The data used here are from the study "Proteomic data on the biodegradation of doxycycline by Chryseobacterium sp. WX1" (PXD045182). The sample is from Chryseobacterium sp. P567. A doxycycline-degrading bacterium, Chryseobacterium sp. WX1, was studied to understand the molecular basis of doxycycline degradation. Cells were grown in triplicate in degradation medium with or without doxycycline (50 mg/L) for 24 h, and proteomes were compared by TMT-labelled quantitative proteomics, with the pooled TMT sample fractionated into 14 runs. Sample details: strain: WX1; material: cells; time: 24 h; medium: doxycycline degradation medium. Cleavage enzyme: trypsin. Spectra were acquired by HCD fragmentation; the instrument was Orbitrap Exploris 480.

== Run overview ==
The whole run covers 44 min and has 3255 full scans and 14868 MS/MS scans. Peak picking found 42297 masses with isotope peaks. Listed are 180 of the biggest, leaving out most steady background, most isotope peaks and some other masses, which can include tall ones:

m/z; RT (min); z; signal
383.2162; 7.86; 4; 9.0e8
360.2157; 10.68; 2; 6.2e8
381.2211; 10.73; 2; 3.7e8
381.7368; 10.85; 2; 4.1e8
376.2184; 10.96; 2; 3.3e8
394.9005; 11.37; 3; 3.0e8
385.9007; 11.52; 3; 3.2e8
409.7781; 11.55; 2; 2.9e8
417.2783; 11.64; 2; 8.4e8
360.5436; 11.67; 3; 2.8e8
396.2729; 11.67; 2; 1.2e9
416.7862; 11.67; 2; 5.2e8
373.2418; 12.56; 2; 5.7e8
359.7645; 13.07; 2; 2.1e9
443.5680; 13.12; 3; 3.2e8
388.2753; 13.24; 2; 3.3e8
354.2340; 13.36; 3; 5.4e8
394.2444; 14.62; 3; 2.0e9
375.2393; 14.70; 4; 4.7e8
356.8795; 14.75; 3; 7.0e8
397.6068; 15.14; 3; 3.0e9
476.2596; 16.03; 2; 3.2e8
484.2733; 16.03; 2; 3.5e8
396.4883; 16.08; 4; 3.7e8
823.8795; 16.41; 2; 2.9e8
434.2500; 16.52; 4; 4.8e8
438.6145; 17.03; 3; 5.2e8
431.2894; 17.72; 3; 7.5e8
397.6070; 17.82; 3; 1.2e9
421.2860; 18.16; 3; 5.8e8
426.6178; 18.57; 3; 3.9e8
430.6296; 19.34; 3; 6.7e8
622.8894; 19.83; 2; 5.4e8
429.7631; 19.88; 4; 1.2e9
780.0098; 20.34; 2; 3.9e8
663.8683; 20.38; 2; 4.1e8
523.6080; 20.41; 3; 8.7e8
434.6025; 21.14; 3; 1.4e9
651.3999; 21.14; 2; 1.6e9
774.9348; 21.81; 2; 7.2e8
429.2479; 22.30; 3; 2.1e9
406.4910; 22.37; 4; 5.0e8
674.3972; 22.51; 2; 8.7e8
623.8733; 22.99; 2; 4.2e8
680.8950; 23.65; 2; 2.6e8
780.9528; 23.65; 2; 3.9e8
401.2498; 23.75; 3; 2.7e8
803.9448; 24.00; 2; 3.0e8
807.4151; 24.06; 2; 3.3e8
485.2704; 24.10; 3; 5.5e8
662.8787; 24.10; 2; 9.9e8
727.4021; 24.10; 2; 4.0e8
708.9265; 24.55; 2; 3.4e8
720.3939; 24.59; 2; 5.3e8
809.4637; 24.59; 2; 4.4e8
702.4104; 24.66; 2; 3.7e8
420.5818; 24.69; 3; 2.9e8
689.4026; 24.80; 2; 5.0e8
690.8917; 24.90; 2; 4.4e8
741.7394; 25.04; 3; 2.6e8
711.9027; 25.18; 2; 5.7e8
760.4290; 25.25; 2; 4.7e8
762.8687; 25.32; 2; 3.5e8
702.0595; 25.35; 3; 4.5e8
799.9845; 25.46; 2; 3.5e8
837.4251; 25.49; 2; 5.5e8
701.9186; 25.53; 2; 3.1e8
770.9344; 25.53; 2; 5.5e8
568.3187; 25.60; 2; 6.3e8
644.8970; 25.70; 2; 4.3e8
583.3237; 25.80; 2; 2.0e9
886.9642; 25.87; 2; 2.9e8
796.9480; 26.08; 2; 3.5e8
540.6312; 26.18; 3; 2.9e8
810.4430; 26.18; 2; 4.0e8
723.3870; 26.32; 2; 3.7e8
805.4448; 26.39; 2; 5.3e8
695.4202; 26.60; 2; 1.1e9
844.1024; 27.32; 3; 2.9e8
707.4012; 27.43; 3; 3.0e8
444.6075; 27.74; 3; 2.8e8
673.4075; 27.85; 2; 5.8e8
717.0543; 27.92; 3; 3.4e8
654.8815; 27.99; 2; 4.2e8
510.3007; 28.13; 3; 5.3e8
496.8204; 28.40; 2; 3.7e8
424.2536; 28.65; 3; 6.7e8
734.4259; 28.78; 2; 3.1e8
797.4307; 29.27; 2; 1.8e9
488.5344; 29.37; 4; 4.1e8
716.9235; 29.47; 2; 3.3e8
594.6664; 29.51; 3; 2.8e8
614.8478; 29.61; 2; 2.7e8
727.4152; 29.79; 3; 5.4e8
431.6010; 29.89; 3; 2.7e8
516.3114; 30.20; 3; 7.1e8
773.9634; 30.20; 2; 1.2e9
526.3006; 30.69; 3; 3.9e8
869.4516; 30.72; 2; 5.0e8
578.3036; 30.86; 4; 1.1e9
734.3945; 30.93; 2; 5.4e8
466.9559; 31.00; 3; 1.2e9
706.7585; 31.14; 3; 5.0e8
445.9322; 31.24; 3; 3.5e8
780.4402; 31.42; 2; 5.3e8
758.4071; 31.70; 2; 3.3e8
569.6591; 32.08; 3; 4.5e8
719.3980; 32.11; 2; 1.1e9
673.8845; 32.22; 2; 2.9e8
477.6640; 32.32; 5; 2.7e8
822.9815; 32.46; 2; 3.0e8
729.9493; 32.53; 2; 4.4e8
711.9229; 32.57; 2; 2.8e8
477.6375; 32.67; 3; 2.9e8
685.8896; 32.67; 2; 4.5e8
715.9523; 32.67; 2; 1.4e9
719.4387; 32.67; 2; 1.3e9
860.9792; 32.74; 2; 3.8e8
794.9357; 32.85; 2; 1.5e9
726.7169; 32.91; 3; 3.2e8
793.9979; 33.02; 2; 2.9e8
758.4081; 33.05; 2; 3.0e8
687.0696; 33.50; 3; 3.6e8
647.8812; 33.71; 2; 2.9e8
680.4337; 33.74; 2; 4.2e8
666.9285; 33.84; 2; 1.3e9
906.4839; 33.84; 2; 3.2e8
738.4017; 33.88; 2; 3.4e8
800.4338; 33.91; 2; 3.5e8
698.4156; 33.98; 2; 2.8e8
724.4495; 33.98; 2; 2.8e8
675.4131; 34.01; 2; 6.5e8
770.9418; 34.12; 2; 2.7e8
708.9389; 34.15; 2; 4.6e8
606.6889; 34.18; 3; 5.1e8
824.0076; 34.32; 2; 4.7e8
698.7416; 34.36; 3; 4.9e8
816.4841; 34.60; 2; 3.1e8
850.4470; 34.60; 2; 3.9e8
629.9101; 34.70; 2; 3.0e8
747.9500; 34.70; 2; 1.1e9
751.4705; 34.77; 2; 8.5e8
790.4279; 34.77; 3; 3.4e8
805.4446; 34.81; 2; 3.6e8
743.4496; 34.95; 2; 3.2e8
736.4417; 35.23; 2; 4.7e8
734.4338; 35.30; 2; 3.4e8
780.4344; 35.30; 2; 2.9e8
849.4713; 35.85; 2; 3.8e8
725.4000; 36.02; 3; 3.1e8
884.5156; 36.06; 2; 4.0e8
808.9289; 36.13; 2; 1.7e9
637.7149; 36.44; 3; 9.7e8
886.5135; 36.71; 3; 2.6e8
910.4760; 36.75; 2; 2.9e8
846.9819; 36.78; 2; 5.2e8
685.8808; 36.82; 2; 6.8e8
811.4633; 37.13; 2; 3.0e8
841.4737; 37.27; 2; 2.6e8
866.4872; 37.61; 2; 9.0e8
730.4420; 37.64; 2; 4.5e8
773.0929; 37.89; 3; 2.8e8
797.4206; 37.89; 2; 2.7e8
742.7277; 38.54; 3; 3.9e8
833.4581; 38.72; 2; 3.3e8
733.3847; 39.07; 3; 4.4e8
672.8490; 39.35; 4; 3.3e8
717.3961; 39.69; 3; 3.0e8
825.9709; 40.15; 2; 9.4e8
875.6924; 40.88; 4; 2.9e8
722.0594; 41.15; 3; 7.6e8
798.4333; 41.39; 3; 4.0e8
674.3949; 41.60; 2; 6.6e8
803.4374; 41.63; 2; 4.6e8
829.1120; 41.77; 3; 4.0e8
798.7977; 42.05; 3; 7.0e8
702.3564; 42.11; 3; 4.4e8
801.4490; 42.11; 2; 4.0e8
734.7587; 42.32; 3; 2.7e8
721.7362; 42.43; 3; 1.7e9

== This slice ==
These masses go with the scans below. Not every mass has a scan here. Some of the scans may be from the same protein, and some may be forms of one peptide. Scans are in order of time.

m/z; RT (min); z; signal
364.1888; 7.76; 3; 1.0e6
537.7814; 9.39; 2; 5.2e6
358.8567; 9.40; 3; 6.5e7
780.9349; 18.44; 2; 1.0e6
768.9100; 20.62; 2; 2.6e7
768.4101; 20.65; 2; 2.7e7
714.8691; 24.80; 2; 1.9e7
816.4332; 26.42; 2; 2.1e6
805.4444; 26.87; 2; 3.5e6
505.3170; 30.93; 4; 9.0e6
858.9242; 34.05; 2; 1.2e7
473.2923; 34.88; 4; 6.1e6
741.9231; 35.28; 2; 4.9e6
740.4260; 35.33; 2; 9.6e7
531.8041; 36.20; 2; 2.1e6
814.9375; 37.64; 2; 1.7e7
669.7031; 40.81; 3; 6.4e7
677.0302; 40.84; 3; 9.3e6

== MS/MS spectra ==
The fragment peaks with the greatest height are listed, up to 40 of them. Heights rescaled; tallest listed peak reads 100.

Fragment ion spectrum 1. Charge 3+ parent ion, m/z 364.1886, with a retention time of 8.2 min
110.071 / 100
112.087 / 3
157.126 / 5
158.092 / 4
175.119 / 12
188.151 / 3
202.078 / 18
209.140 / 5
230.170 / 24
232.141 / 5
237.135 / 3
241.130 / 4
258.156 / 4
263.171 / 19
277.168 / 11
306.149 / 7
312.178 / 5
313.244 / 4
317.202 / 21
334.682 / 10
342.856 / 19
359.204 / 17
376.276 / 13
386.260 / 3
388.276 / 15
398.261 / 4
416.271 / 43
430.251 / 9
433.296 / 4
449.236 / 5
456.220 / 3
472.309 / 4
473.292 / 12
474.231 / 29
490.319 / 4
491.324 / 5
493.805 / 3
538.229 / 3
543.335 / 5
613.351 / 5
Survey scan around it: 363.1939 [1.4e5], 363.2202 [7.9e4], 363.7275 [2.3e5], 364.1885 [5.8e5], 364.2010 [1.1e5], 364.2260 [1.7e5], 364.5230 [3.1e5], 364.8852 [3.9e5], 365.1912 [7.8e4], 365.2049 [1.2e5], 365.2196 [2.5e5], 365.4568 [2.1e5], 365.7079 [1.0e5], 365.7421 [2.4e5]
Shortlist:
1. [TMT6plex]-SVHDTM[Oxidation]R (secure, 98%)
From: Glutamine--fructose-6-phosphate aminotransferase [isomerizing] (glmS, A0A411DPV4, Chryseobacterium indologenes)
Peaks accounted for:
m/z 110.071: immonium H
m/z 112.087: immonium R-NH3
m/z 158.092: y1-NH3+
m/z 175.119: y1+
m/z 209.140: int(VH-CO)
m/z 230.170: whole tag
m/z 237.135: int(VH)
m/z 258.156: y2-CH4SO+
m/z 277.168: b3++
m/z 317.202: b1+
m/z 334.682: b4++
m/z 342.856: parent-CH4SO+++
m/z 359.204: y3-CH4SO+
m/z 388.276: a2+
m/z 398.261: b2-H2O+
m/z 416.271: b2+
m/z 474.231: y4-CH4SO+
m/z 538.229: y4+

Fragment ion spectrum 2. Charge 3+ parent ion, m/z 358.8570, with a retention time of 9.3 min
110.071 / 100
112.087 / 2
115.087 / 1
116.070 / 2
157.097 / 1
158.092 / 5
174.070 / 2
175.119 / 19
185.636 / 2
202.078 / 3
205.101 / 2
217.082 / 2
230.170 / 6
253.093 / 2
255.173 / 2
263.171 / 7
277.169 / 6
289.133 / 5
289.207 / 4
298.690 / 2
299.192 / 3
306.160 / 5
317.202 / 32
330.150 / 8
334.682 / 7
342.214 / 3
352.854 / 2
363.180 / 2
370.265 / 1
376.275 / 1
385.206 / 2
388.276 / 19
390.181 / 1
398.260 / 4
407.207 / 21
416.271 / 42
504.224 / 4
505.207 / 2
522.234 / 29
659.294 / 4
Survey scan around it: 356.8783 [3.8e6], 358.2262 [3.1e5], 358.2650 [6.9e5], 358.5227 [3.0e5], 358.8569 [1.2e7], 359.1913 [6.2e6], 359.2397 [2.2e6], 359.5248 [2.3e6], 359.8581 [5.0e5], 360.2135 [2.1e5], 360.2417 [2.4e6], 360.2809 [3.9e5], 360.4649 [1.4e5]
Against scan 1, the neutral mass is about 15.99 Da lighter. Shared peaks include that scan's b1+, b2+, b3++, b4++ and y1+. Moved by the same mass: that scan's y4+ to 522.234.
Shortlist:
1. [TMT6plex]-SVHDTMR (secure, 99%)
From: Glutamine--fructose-6-phosphate aminotransferase [isomerizing] (glmS, A0A411DPV4, Chryseobacterium indologenes)
Peaks accounted for:
m/z 110.071: immonium H
m/z 112.087: immonium R-NH3
m/z 158.092: y1-NH3+
m/z 175.119: y1+
m/z 217.082: int(DT)
m/z 230.170: whole tag
m/z 253.093: int(HD)
m/z 277.169: b3++
m/z 289.133: y2-NH3+
m/z 289.207: a1+
m/z 306.160: y2+
m/z 317.202: b1+
m/z 330.150: y5++
m/z 334.682: b4++
m/z 352.854: parent-H2O+++
m/z 385.206: b5++
m/z 388.276: a2+
m/z 390.181: y3-NH3+
m/z 398.260: b2-H2O+
m/z 407.207: y3+
m/z 416.271: b2+
m/z 504.224: y4-H2O+
m/z 505.207: y4-NH3+
m/z 522.234: y4+
m/z 659.294: y5+

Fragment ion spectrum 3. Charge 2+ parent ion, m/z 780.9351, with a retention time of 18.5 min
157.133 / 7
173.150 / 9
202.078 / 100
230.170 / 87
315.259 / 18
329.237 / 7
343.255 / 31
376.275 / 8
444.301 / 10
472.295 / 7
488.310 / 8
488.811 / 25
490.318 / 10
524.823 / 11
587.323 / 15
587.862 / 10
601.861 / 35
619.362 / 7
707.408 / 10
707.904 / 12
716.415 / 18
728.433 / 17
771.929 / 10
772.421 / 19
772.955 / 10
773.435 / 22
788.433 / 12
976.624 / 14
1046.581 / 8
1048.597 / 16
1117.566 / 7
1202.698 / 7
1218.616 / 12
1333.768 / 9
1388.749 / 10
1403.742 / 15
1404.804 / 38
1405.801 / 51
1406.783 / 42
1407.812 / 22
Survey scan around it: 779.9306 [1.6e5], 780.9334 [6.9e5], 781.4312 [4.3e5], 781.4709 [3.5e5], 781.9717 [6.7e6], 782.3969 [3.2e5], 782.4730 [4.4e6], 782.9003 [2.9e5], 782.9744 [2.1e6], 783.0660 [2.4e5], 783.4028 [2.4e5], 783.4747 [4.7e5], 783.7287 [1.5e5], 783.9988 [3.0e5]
Shortlist:
1. [TMT6plex]-ITSQEGK[TMT6plex]PNE (secure, 99%)
From: Biopolymer transporter ExbD (EU348_01920, A0A411DHY3, Chryseobacterium indologenes)
Peaks accounted for:
m/z 230.170: whole tag
m/z 315.259: a1+
m/z 343.255: b1+
m/z 444.301: b2+
m/z 601.861: b7++
m/z 707.408: b9++
m/z 707.904: b9++ M+1
m/z 716.415: y4+
m/z 771.929: parent-H2O++
m/z 772.421: parent-NH3++
m/z 773.435: y5+
m/z 788.433: b5+
m/z 1117.566: y8+
m/z 1218.616: y9+

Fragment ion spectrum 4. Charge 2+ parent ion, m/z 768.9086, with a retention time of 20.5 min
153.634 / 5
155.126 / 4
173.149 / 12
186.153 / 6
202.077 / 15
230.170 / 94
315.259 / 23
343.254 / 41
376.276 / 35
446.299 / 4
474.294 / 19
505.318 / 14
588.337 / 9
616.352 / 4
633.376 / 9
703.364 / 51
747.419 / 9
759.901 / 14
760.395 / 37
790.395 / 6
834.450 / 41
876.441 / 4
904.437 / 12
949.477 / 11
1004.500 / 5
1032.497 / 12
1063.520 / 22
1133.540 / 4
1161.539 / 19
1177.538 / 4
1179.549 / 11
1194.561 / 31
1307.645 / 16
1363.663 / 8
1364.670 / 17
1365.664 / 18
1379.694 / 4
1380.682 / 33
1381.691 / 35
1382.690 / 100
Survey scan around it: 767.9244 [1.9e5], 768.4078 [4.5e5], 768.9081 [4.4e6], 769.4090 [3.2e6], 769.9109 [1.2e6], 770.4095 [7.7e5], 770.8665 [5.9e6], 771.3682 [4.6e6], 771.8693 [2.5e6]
Shortlist:
1. [TMT6plex]-VMTPDGGGSEK[TMT6plex] as its M+1 isotope (outside chance, 25%)
2. [TMT6plex]-IDNM[Oxidation]QNAEK[TMT6plex] (outside chance, 10%)
3. other (favoured, 65%)
More than one peptide fits the precursor and some of the fragments.
From: Vgr family protein (EU348_20590, A0A411DSY7, Chryseobacterium indologenes), if the peptide is right
Peaks accounted for (best match):
m/z 230.170: whole tag
m/z 376.276: y1+
m/z 505.318: y2+
m/z 759.901: parent-NH3++

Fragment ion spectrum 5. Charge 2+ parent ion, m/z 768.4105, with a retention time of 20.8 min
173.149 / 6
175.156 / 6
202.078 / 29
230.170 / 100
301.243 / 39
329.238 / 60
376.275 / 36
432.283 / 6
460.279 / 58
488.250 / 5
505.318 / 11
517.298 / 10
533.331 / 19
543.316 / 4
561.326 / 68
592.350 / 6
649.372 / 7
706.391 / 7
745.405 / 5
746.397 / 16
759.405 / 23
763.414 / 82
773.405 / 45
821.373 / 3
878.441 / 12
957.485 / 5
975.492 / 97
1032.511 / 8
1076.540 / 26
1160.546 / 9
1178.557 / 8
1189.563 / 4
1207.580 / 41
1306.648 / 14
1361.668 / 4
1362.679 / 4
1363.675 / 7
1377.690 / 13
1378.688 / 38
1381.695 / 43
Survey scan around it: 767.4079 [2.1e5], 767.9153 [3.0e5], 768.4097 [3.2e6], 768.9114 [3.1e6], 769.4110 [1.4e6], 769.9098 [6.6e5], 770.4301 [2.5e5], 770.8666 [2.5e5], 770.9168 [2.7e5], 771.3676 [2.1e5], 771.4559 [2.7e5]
Shortlist:
1. [TMT6plex]-VMTPDGGGSEK[TMT6plex] (secure, 99%)
From: Vgr family protein (EU348_20590, A0A411DSY7, Chryseobacterium indologenes)
Peaks accounted for:
m/z 230.170: whole tag
m/z 301.243: a1+
m/z 329.238: b1+
m/z 376.275: y1+
m/z 432.283: a2+
m/z 460.279: b2+
m/z 488.250: y8++
m/z 505.318: y2+
m/z 533.331: a3+
m/z 543.316: b3-H2O+
m/z 561.326: b3+
m/z 592.350: y3+
m/z 649.372: y4+
m/z 706.391: y5+
m/z 745.405: y6-H2O+
m/z 759.405: parent-H2O++
m/z 763.414: y6+
m/z 773.405: b5+
m/z 878.441: y7+
m/z 957.485: y8-H2O+
m/z 975.492: y8+
m/z 1076.540: y9+
m/z 1160.546: b10+
m/z 1189.563: y10-H2O+
m/z 1207.580: y10+

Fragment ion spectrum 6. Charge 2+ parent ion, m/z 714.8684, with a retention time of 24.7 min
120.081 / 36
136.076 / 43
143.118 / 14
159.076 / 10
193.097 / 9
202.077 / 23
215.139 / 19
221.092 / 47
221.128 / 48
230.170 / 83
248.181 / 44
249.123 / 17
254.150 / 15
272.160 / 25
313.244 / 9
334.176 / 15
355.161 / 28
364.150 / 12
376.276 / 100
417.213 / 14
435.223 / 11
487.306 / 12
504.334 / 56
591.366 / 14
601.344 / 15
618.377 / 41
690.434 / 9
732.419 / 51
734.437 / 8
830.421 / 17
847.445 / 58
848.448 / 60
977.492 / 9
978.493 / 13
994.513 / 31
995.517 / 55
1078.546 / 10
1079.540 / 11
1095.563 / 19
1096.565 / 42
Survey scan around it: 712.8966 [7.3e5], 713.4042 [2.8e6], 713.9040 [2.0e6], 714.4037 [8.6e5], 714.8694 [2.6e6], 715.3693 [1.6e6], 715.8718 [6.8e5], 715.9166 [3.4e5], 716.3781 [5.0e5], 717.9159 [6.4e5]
Shortlist:
1. YGITFDNNQK[TMT6plex] (secure, 99%)
From: Biopolymer transporter ExbD (EU348_01920, A0A411DHY3, Chryseobacterium indologenes)
Peaks accounted for:
m/z 120.081: immonium F
m/z 136.076: immonium Y
m/z 193.097: a2+
m/z 215.139: int(IT)
m/z 221.092: b2+
m/z 221.128: int(TF-CO)
m/z 230.170: whole tag
m/z 249.123: int(TF)
m/z 254.150: int(GIT-H2O)
m/z 272.160: int(GIT)
m/z 334.176: b3+
m/z 364.150: int(TFD)
m/z 376.276: y1+
m/z 417.213: b4-H2O+
m/z 435.223: b4+
m/z 487.306: y2-NH3+
m/z 504.334: y2+
m/z 601.344: y3-NH3+
m/z 618.377: y3+
m/z 732.419: y4+
m/z 830.421: y5-NH3+
m/z 847.445: y5+
m/z 848.448: y5+ M+1
m/z 977.492: y6-NH3+
m/z 994.513: y6+
m/z 1095.563: y7+

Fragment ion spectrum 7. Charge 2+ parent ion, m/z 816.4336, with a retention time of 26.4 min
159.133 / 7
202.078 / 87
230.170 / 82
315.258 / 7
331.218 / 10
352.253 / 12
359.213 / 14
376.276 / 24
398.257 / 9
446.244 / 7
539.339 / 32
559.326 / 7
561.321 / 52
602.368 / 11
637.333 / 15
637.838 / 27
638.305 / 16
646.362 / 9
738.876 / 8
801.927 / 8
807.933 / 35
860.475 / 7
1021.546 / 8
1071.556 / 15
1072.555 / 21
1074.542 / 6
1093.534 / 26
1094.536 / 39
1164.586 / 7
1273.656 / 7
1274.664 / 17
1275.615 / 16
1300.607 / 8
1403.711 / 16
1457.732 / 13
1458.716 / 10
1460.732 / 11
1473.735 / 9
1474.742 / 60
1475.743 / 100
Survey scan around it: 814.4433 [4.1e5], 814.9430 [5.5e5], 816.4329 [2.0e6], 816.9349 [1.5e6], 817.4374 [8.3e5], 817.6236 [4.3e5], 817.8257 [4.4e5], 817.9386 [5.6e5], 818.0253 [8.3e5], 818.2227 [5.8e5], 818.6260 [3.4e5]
Shortlist:
1. [TMT6plex]-ESLSVNPDYK[TMT6plex] with a sodium ion in place of a proton (+21.982 Da); the site is not settled (probable, 90%)
From: Biopolymer transporter ExbD (EU348_01920, A0A411DHY3, Chryseobacterium indologenes)
Peaks accounted for:
m/z 230.170: whole tag
m/z 331.218: a1+
m/z 359.213: b1+
m/z 376.276: y1+
m/z 446.244: b2+
m/z 539.339: y2+
m/z 559.326: b3+
m/z 637.333: y9++
m/z 646.362: b4+
m/z 1093.534: b8+
m/z 1273.656: y9+

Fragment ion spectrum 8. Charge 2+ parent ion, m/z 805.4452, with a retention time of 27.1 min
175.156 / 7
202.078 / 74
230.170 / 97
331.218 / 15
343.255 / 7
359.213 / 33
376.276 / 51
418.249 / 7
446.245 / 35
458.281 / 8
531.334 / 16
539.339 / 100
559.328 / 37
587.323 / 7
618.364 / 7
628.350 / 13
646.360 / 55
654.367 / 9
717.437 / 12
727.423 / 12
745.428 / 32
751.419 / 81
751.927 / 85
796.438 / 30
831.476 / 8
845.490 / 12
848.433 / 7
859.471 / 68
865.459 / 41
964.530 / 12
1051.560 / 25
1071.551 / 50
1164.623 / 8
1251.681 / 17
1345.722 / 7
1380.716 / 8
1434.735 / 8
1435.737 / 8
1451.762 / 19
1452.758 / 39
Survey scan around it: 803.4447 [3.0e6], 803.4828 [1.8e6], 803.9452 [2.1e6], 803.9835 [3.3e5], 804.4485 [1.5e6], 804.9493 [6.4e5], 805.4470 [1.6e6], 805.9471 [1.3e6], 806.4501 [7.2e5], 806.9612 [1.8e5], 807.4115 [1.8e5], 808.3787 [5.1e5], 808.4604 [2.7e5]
Against scan 7, this peptide measures about 21.98 Da lighter. The peaks in common include that scan's b1+, b2+, b3+, b4+, y1+ and y2+. Moved by the same mass: that scan's b8+ to 1071.551, y9+ to 1251.681.
Shortlist:
1. [TMT6plex]-ESLSVNPDYK[TMT6plex] (secure, 99%)
From: Biopolymer transporter ExbD (EU348_01920, A0A411DHY3, Chryseobacterium indologenes)
Peaks accounted for:
m/z 230.170: whole tag
m/z 331.218: a1+
m/z 359.213: b1+
m/z 376.276: y1+
m/z 418.249: a2+
m/z 446.245: b2+
m/z 531.334: a3+
m/z 539.339: y2+
m/z 559.328: b3+
m/z 618.364: a4+
m/z 628.350: b4-H2O+
m/z 646.360: b4+
m/z 654.367: y3+
m/z 717.437: a5+
m/z 727.423: b5-H2O+
m/z 745.428: b5+
m/z 751.419: y4+
m/z 796.438: parent-H2O++
m/z 831.476: a6+
m/z 848.433: y5-NH3+
m/z 859.471: b6+
m/z 865.459: y5+
m/z 964.530: y6+
m/z 1051.560: y7+
m/z 1071.551: b8+
m/z 1251.681: y9+

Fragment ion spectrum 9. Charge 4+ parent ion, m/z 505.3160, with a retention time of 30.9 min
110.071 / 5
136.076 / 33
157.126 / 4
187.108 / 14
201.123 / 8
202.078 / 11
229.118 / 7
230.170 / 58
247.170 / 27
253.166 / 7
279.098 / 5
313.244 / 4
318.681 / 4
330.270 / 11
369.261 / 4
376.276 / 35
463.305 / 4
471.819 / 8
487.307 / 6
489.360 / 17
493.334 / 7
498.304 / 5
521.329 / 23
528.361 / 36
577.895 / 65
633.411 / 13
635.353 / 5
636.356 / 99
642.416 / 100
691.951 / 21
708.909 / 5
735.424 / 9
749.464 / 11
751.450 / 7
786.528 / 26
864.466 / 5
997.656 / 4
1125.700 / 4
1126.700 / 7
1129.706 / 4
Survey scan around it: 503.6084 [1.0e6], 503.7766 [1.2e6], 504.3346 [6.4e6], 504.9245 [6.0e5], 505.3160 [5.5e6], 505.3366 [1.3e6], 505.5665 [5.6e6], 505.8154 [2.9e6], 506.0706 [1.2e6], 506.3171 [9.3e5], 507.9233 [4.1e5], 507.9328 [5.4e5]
Shortlist:
1. K[TMT6plex]YDVEVLRPSIIK[TMT6plex] (secure, 99%)
From: arginine deiminase (AOB46_15270, A0A0N0ZUU9, Chryseobacterium indologenes)
Peaks accounted for:
m/z 136.076: immonium Y
m/z 201.123: int(SI)
m/z 229.118: int(VE)
m/z 230.170: whole tag
m/z 279.098: int(YD)
m/z 318.681: b3++
m/z 330.270: a1+
m/z 369.261: int(VLR)
m/z 376.276: y1+
m/z 463.305: y6-NH3++
m/z 471.819: y6++
m/z 489.360: y2+
m/z 493.334: a2+
m/z 498.304: int(EVLR)
m/z 521.329: b2+
m/z 528.361: y7++
m/z 577.895: y8++
m/z 633.411: y9-H2O++
m/z 636.356: b3+
m/z 642.416: y9++
m/z 691.951: y10++
m/z 708.909: b10++
m/z 735.424: b4+
m/z 749.464: y11++
m/z 786.528: y5+
m/z 864.466: b5+

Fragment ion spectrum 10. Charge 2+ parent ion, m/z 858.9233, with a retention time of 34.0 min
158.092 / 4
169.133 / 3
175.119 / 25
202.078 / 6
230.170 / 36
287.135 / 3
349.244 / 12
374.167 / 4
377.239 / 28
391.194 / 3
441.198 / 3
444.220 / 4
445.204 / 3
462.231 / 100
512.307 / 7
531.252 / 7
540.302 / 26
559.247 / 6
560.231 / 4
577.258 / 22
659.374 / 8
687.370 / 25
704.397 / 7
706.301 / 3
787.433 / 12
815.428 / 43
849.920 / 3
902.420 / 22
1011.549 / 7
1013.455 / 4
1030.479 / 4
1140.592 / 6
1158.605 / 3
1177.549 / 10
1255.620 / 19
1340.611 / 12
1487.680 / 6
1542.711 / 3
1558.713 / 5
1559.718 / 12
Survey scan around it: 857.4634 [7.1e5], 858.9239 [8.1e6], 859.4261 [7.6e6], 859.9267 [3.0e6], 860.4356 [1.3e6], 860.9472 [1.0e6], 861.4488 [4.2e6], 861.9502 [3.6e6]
Shortlist:
1. [TMT6plex]-FYFQPVEN[Deamidated]ASER (secure, 99%)
From: Biopolymer transporter ExbD (EU348_01920, A0A411DHY3, Chryseobacterium indologenes)
Peaks accounted for:
m/z 158.092: y1-NH3+
m/z 175.119: y1+
m/z 230.170: whole tag
m/z 287.135: y2-NH3+
m/z 349.244: a1+
m/z 374.167: y3-NH3+
m/z 377.239: b1+
m/z 391.194: y3+
m/z 441.198: int(PVEN[Deamidated])
m/z 444.220: y4-H2O+
m/z 445.204: y4-NH3+
m/z 462.231: y4+
m/z 512.307: a2+
m/z 540.302: b2+
m/z 559.247: y5-H2O+
m/z 560.231: y5-NH3+
m/z 577.258: y5+
m/z 659.374: a3+
m/z 687.370: b3+
m/z 706.301: y6+
m/z 787.433: a4+
m/z 815.428: b4+
m/z 849.920: parent-H2O++
m/z 902.420: y8+
m/z 1011.549: b6+
m/z 1013.455: y9-NH3+
m/z 1030.479: y9+
m/z 1140.592: b7+
m/z 1177.549: y10+
m/z 1255.620: b8+
m/z 1340.611: y11+

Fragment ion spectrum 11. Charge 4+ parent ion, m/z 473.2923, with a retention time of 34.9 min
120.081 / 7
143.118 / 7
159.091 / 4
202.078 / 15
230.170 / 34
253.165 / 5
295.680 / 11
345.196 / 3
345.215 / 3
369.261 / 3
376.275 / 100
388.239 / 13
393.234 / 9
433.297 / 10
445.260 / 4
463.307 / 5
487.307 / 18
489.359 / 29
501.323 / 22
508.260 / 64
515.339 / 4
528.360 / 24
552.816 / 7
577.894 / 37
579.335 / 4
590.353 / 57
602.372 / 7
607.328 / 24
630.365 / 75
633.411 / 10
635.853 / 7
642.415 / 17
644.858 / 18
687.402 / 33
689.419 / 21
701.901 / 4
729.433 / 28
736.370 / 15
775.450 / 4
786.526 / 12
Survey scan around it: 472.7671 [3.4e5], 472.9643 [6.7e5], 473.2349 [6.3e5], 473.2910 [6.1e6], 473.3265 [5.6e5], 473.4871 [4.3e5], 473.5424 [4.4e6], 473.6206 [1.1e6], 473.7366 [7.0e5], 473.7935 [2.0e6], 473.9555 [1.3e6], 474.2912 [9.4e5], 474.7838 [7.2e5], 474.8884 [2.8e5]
Against scan 9, this peptide measures about 128.09 Da lighter. The peaks in common include scan 9's y1+, y2+, y5+, y7++, y8++ and y9++. Moved by the same mass, divided by the ion's charge: scan 9's b2+ to 393.234 (b1+ here), b3+ to 508.260 (b2+ here), b4+ to 607.328 (b3+ here), b5+ to 736.370 (b4+ here), b10++ to 644.858 (b9++ here).
Shortlist:
1. [TMT6plex]-YDVEVLRPSIIK[TMT6plex] (secure, 99%)
From: arginine deiminase (AOB46_15270, A0A0N0ZUU9, Chryseobacterium indologenes)
Peaks accounted for:
m/z 230.170: whole tag
m/z 369.261: int(VLR)
m/z 376.275: y1+
m/z 393.234: b1+
m/z 463.307: y6-NH3++
m/z 489.359: y2+
m/z 508.260: b2+
m/z 528.360: y7++
m/z 552.816: b7++
m/z 577.894: y8++
m/z 579.335: a3+
m/z 607.328: b3+
m/z 633.411: y9-H2O++
m/z 635.853: b9-H2O++
m/z 642.415: y9++
m/z 644.858: b9++
m/z 736.370: b4+
m/z 786.526: y5+

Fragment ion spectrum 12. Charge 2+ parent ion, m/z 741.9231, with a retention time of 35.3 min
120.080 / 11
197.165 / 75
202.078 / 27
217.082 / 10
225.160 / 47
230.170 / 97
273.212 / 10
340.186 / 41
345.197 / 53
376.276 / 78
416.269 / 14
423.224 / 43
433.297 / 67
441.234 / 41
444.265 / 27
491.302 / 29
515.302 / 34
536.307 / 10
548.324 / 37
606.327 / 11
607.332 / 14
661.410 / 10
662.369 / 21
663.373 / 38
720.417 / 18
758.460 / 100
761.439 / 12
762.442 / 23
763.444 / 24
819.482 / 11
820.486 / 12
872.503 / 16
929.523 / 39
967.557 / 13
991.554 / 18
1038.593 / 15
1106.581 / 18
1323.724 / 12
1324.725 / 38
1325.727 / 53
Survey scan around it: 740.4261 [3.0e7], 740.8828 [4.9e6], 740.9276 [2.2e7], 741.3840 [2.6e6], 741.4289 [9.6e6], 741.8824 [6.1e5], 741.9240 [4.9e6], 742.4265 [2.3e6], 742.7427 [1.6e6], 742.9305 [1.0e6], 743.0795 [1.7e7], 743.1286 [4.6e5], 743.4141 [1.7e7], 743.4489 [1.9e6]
Shortlist:
1. [TMT6plex]-DVAFVIDDK[TMT6plex] as its M+3 isotope (probable, 90%)
From: arginine deiminase (AOB46_15270, A0A0N0ZUU9, Chryseobacterium indologenes)
Peaks accounted for:
m/z 120.080: immonium F
m/z 230.170: whole tag
m/z 345.197: b1+
m/z 376.276: y1+
m/z 416.269: a2+
m/z 444.265: b2+
m/z 491.302: y2+
m/z 515.302: b3+
m/z 606.327: y3+
m/z 607.332: y3+ M+1
m/z 662.369: b4+
m/z 663.373: b4+ M+1
m/z 761.439: b5+
m/z 762.442: b5+ M+1
m/z 763.444: b5+ M+2

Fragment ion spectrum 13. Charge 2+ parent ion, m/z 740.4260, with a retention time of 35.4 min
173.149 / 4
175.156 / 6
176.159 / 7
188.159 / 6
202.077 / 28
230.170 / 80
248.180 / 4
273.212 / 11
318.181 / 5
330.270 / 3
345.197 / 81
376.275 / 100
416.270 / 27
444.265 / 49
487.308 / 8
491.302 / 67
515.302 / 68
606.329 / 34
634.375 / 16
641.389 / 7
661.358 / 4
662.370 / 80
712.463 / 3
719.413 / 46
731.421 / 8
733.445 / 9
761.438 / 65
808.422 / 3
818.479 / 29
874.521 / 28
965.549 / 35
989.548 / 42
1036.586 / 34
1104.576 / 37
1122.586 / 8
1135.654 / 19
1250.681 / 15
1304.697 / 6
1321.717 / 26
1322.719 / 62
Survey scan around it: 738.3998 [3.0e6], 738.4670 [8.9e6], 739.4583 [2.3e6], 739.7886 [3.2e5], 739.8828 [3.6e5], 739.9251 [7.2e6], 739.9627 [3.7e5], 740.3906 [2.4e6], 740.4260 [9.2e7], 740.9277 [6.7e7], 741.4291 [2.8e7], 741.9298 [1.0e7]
Shortlist:
1. [TMT6plex]-DVAFVIDDK[TMT6plex] (secure, 99%)
From: arginine deiminase (AOB46_15270, A0A0N0ZUU9, Chryseobacterium indologenes)
Peaks accounted for:
m/z 230.170: whole tag
m/z 318.181: int(VAF)
m/z 345.197: b1+
m/z 376.275: y1+
m/z 416.270: a2+
m/z 444.265: b2+
m/z 487.308: a3+
m/z 491.302: y2+
m/z 515.302: b3+
m/z 606.329: y3+
m/z 634.375: a4+
m/z 662.370: b4+
m/z 719.413: y4+
m/z 731.421: parent-H2O++
m/z 733.445: a5+
m/z 761.438: b5+
m/z 818.479: y5+
m/z 874.521: b6+
m/z 965.549: y6+
m/z 989.548: b7+
m/z 1036.586: y7+
m/z 1104.576: b8+
m/z 1135.654: y8+

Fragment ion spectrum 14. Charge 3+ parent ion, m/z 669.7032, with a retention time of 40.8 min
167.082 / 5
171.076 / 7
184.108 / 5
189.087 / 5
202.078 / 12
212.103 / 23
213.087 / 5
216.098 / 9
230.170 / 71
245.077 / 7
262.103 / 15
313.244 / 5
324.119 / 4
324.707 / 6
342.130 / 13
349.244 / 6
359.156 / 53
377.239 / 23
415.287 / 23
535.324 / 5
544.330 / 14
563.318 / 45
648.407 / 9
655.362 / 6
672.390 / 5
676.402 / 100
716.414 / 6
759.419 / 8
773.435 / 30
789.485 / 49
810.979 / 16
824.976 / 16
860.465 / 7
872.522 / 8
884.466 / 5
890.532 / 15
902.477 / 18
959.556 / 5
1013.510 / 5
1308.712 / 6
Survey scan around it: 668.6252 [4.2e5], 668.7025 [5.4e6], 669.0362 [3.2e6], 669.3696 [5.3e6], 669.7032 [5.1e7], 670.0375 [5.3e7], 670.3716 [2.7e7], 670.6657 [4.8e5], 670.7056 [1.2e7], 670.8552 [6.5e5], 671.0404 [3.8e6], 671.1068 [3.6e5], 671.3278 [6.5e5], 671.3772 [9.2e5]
Compared with scan 3, the neutral mass is about 446.23 Da heavier. Shared peaks include that scan's y4+ and y5+. Shifted by that mass, divided by the ion's charge: that scan's b1+ to 789.485 (b4+ here), b2+ to 890.532 (b5+ here), b7++ to 824.976 (b10++ here).
Shortlist:
1. [TMT6plex]-FWLITSQEGK[TMT6plex]PNE (secure, 99%)
From: Biopolymer transporter ExbD (EU348_01920, A0A411DHY3, Chryseobacterium indologenes)
Peaks accounted for:
m/z 171.076: int(TS-H2O)
m/z 184.108: int(PN-CO)
m/z 189.087: int(TS)
m/z 212.103: int(PN)
m/z 216.098: int(SQ)
m/z 230.170: whole tag
m/z 245.077: y2-NH3+
m/z 262.103: y2+
m/z 342.130: y3-NH3+
m/z 349.244: a1+
m/z 359.156: y3+
m/z 377.239: b1+
m/z 415.287: int(GK[TMT6plex])
m/z 535.324: a2+
m/z 544.330: int(EGK[TMT6plex])
m/z 563.318: b2+
m/z 648.407: a3+
m/z 672.390: int(QEGK[TMT6plex])
m/z 676.402: b3+
m/z 716.414: y4+
m/z 773.435: y5+
m/z 789.485: b4+
m/z 824.976: b10++
m/z 872.522: b5-H2O+
m/z 884.466: y6-H2O+
m/z 890.532: b5+
m/z 902.477: y6+
m/z 959.556: b6-H2O+
m/z 1013.510: y7-NH3+

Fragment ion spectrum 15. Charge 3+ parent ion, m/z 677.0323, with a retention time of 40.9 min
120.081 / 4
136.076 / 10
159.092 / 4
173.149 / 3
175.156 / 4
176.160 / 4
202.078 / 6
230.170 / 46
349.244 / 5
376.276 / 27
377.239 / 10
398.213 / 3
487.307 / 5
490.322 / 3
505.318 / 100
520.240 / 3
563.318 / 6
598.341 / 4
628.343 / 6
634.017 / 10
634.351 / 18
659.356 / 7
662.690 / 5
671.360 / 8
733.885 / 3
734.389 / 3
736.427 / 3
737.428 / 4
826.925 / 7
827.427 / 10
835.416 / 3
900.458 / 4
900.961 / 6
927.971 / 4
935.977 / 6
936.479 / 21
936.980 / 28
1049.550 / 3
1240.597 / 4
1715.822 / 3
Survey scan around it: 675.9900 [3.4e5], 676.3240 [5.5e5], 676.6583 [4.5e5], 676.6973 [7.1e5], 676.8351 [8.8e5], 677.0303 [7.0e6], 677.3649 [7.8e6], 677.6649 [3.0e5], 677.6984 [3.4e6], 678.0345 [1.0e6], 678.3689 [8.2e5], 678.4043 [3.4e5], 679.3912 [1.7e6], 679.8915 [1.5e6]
Shortlist: no peptide assigned

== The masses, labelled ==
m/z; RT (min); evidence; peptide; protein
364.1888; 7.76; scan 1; [TMT6plex]-SVHDTM[Oxidation]R; glmS
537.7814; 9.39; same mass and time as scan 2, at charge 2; [TMT6plex]-SVHDTMR; glmS
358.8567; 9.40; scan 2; [TMT6plex]-SVHDTMR; glmS
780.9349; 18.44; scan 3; [TMT6plex]-ITSQEGK[TMT6plex]PNE; Biopolymer transporter ExbD (A0A411DHY3)
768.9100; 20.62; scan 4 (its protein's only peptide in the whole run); [TMT6plex]-VMTPDGGGSEK[TMT6plex] as its M+1 isotope (only a guess); Vgr family protein (A0A411DSY7), if the peptide is right (rests on one peptide)
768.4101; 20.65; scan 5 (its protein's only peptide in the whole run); [TMT6plex]-VMTPDGGGSEK[TMT6plex]; Vgr family protein (A0A411DSY7) (rests on one peptide)
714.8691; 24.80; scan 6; YGITFDNNQK[TMT6plex]; Biopolymer transporter ExbD (A0A411DHY3)
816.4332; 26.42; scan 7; [TMT6plex]-ESLSVNPDYK[TMT6plex], carrying a sodium ion in place of a proton (+21.982 Da) at an undetermined site; Biopolymer transporter ExbD (A0A411DHY3)
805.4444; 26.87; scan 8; [TMT6plex]-ESLSVNPDYK[TMT6plex]; Biopolymer transporter ExbD (A0A411DHY3)
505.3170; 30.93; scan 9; K[TMT6plex]YDVEVLRPSIIK[TMT6plex]; arginine deiminase (A0A0N0ZUU9)
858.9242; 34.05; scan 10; [TMT6plex]-FYFQPVEN[Deamidated]ASER; Biopolymer transporter ExbD (A0A411DHY3)
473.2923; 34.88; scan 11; [TMT6plex]-YDVEVLRPSIIK[TMT6plex]; arginine deiminase (A0A0N0ZUU9)
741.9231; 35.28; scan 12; [TMT6plex]-DVAFVIDDK[TMT6plex] as its M+3 isotope; arginine deiminase (A0A0N0ZUU9)
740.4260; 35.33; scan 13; [TMT6plex]-DVAFVIDDK[TMT6plex]; arginine deiminase (A0A0N0ZUU9)
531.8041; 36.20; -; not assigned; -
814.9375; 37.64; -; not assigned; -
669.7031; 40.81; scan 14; [TMT6plex]-FWLITSQEGK[TMT6plex]PNE; Biopolymer transporter ExbD (A0A411DHY3)
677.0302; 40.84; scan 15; not assigned; -

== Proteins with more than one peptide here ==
- Scans 3, 6, 7, 8, 10 and 14: 5 peptides of Biopolymer transporter ExbD (EU348_01920, A0A411DHY3, Chryseobacterium indologenes). These scans cover residues 70-81, 92-101, 152-161 and 190-202 of its 202 residues.
- Scans 9, 11, 12 and 13: 3 peptides of arginine deiminase (AOB46_15270, A0A0N0ZUU9, Chryseobacterium indologenes). These scans cover residues 65-77 and 86-94 of its 304 residues.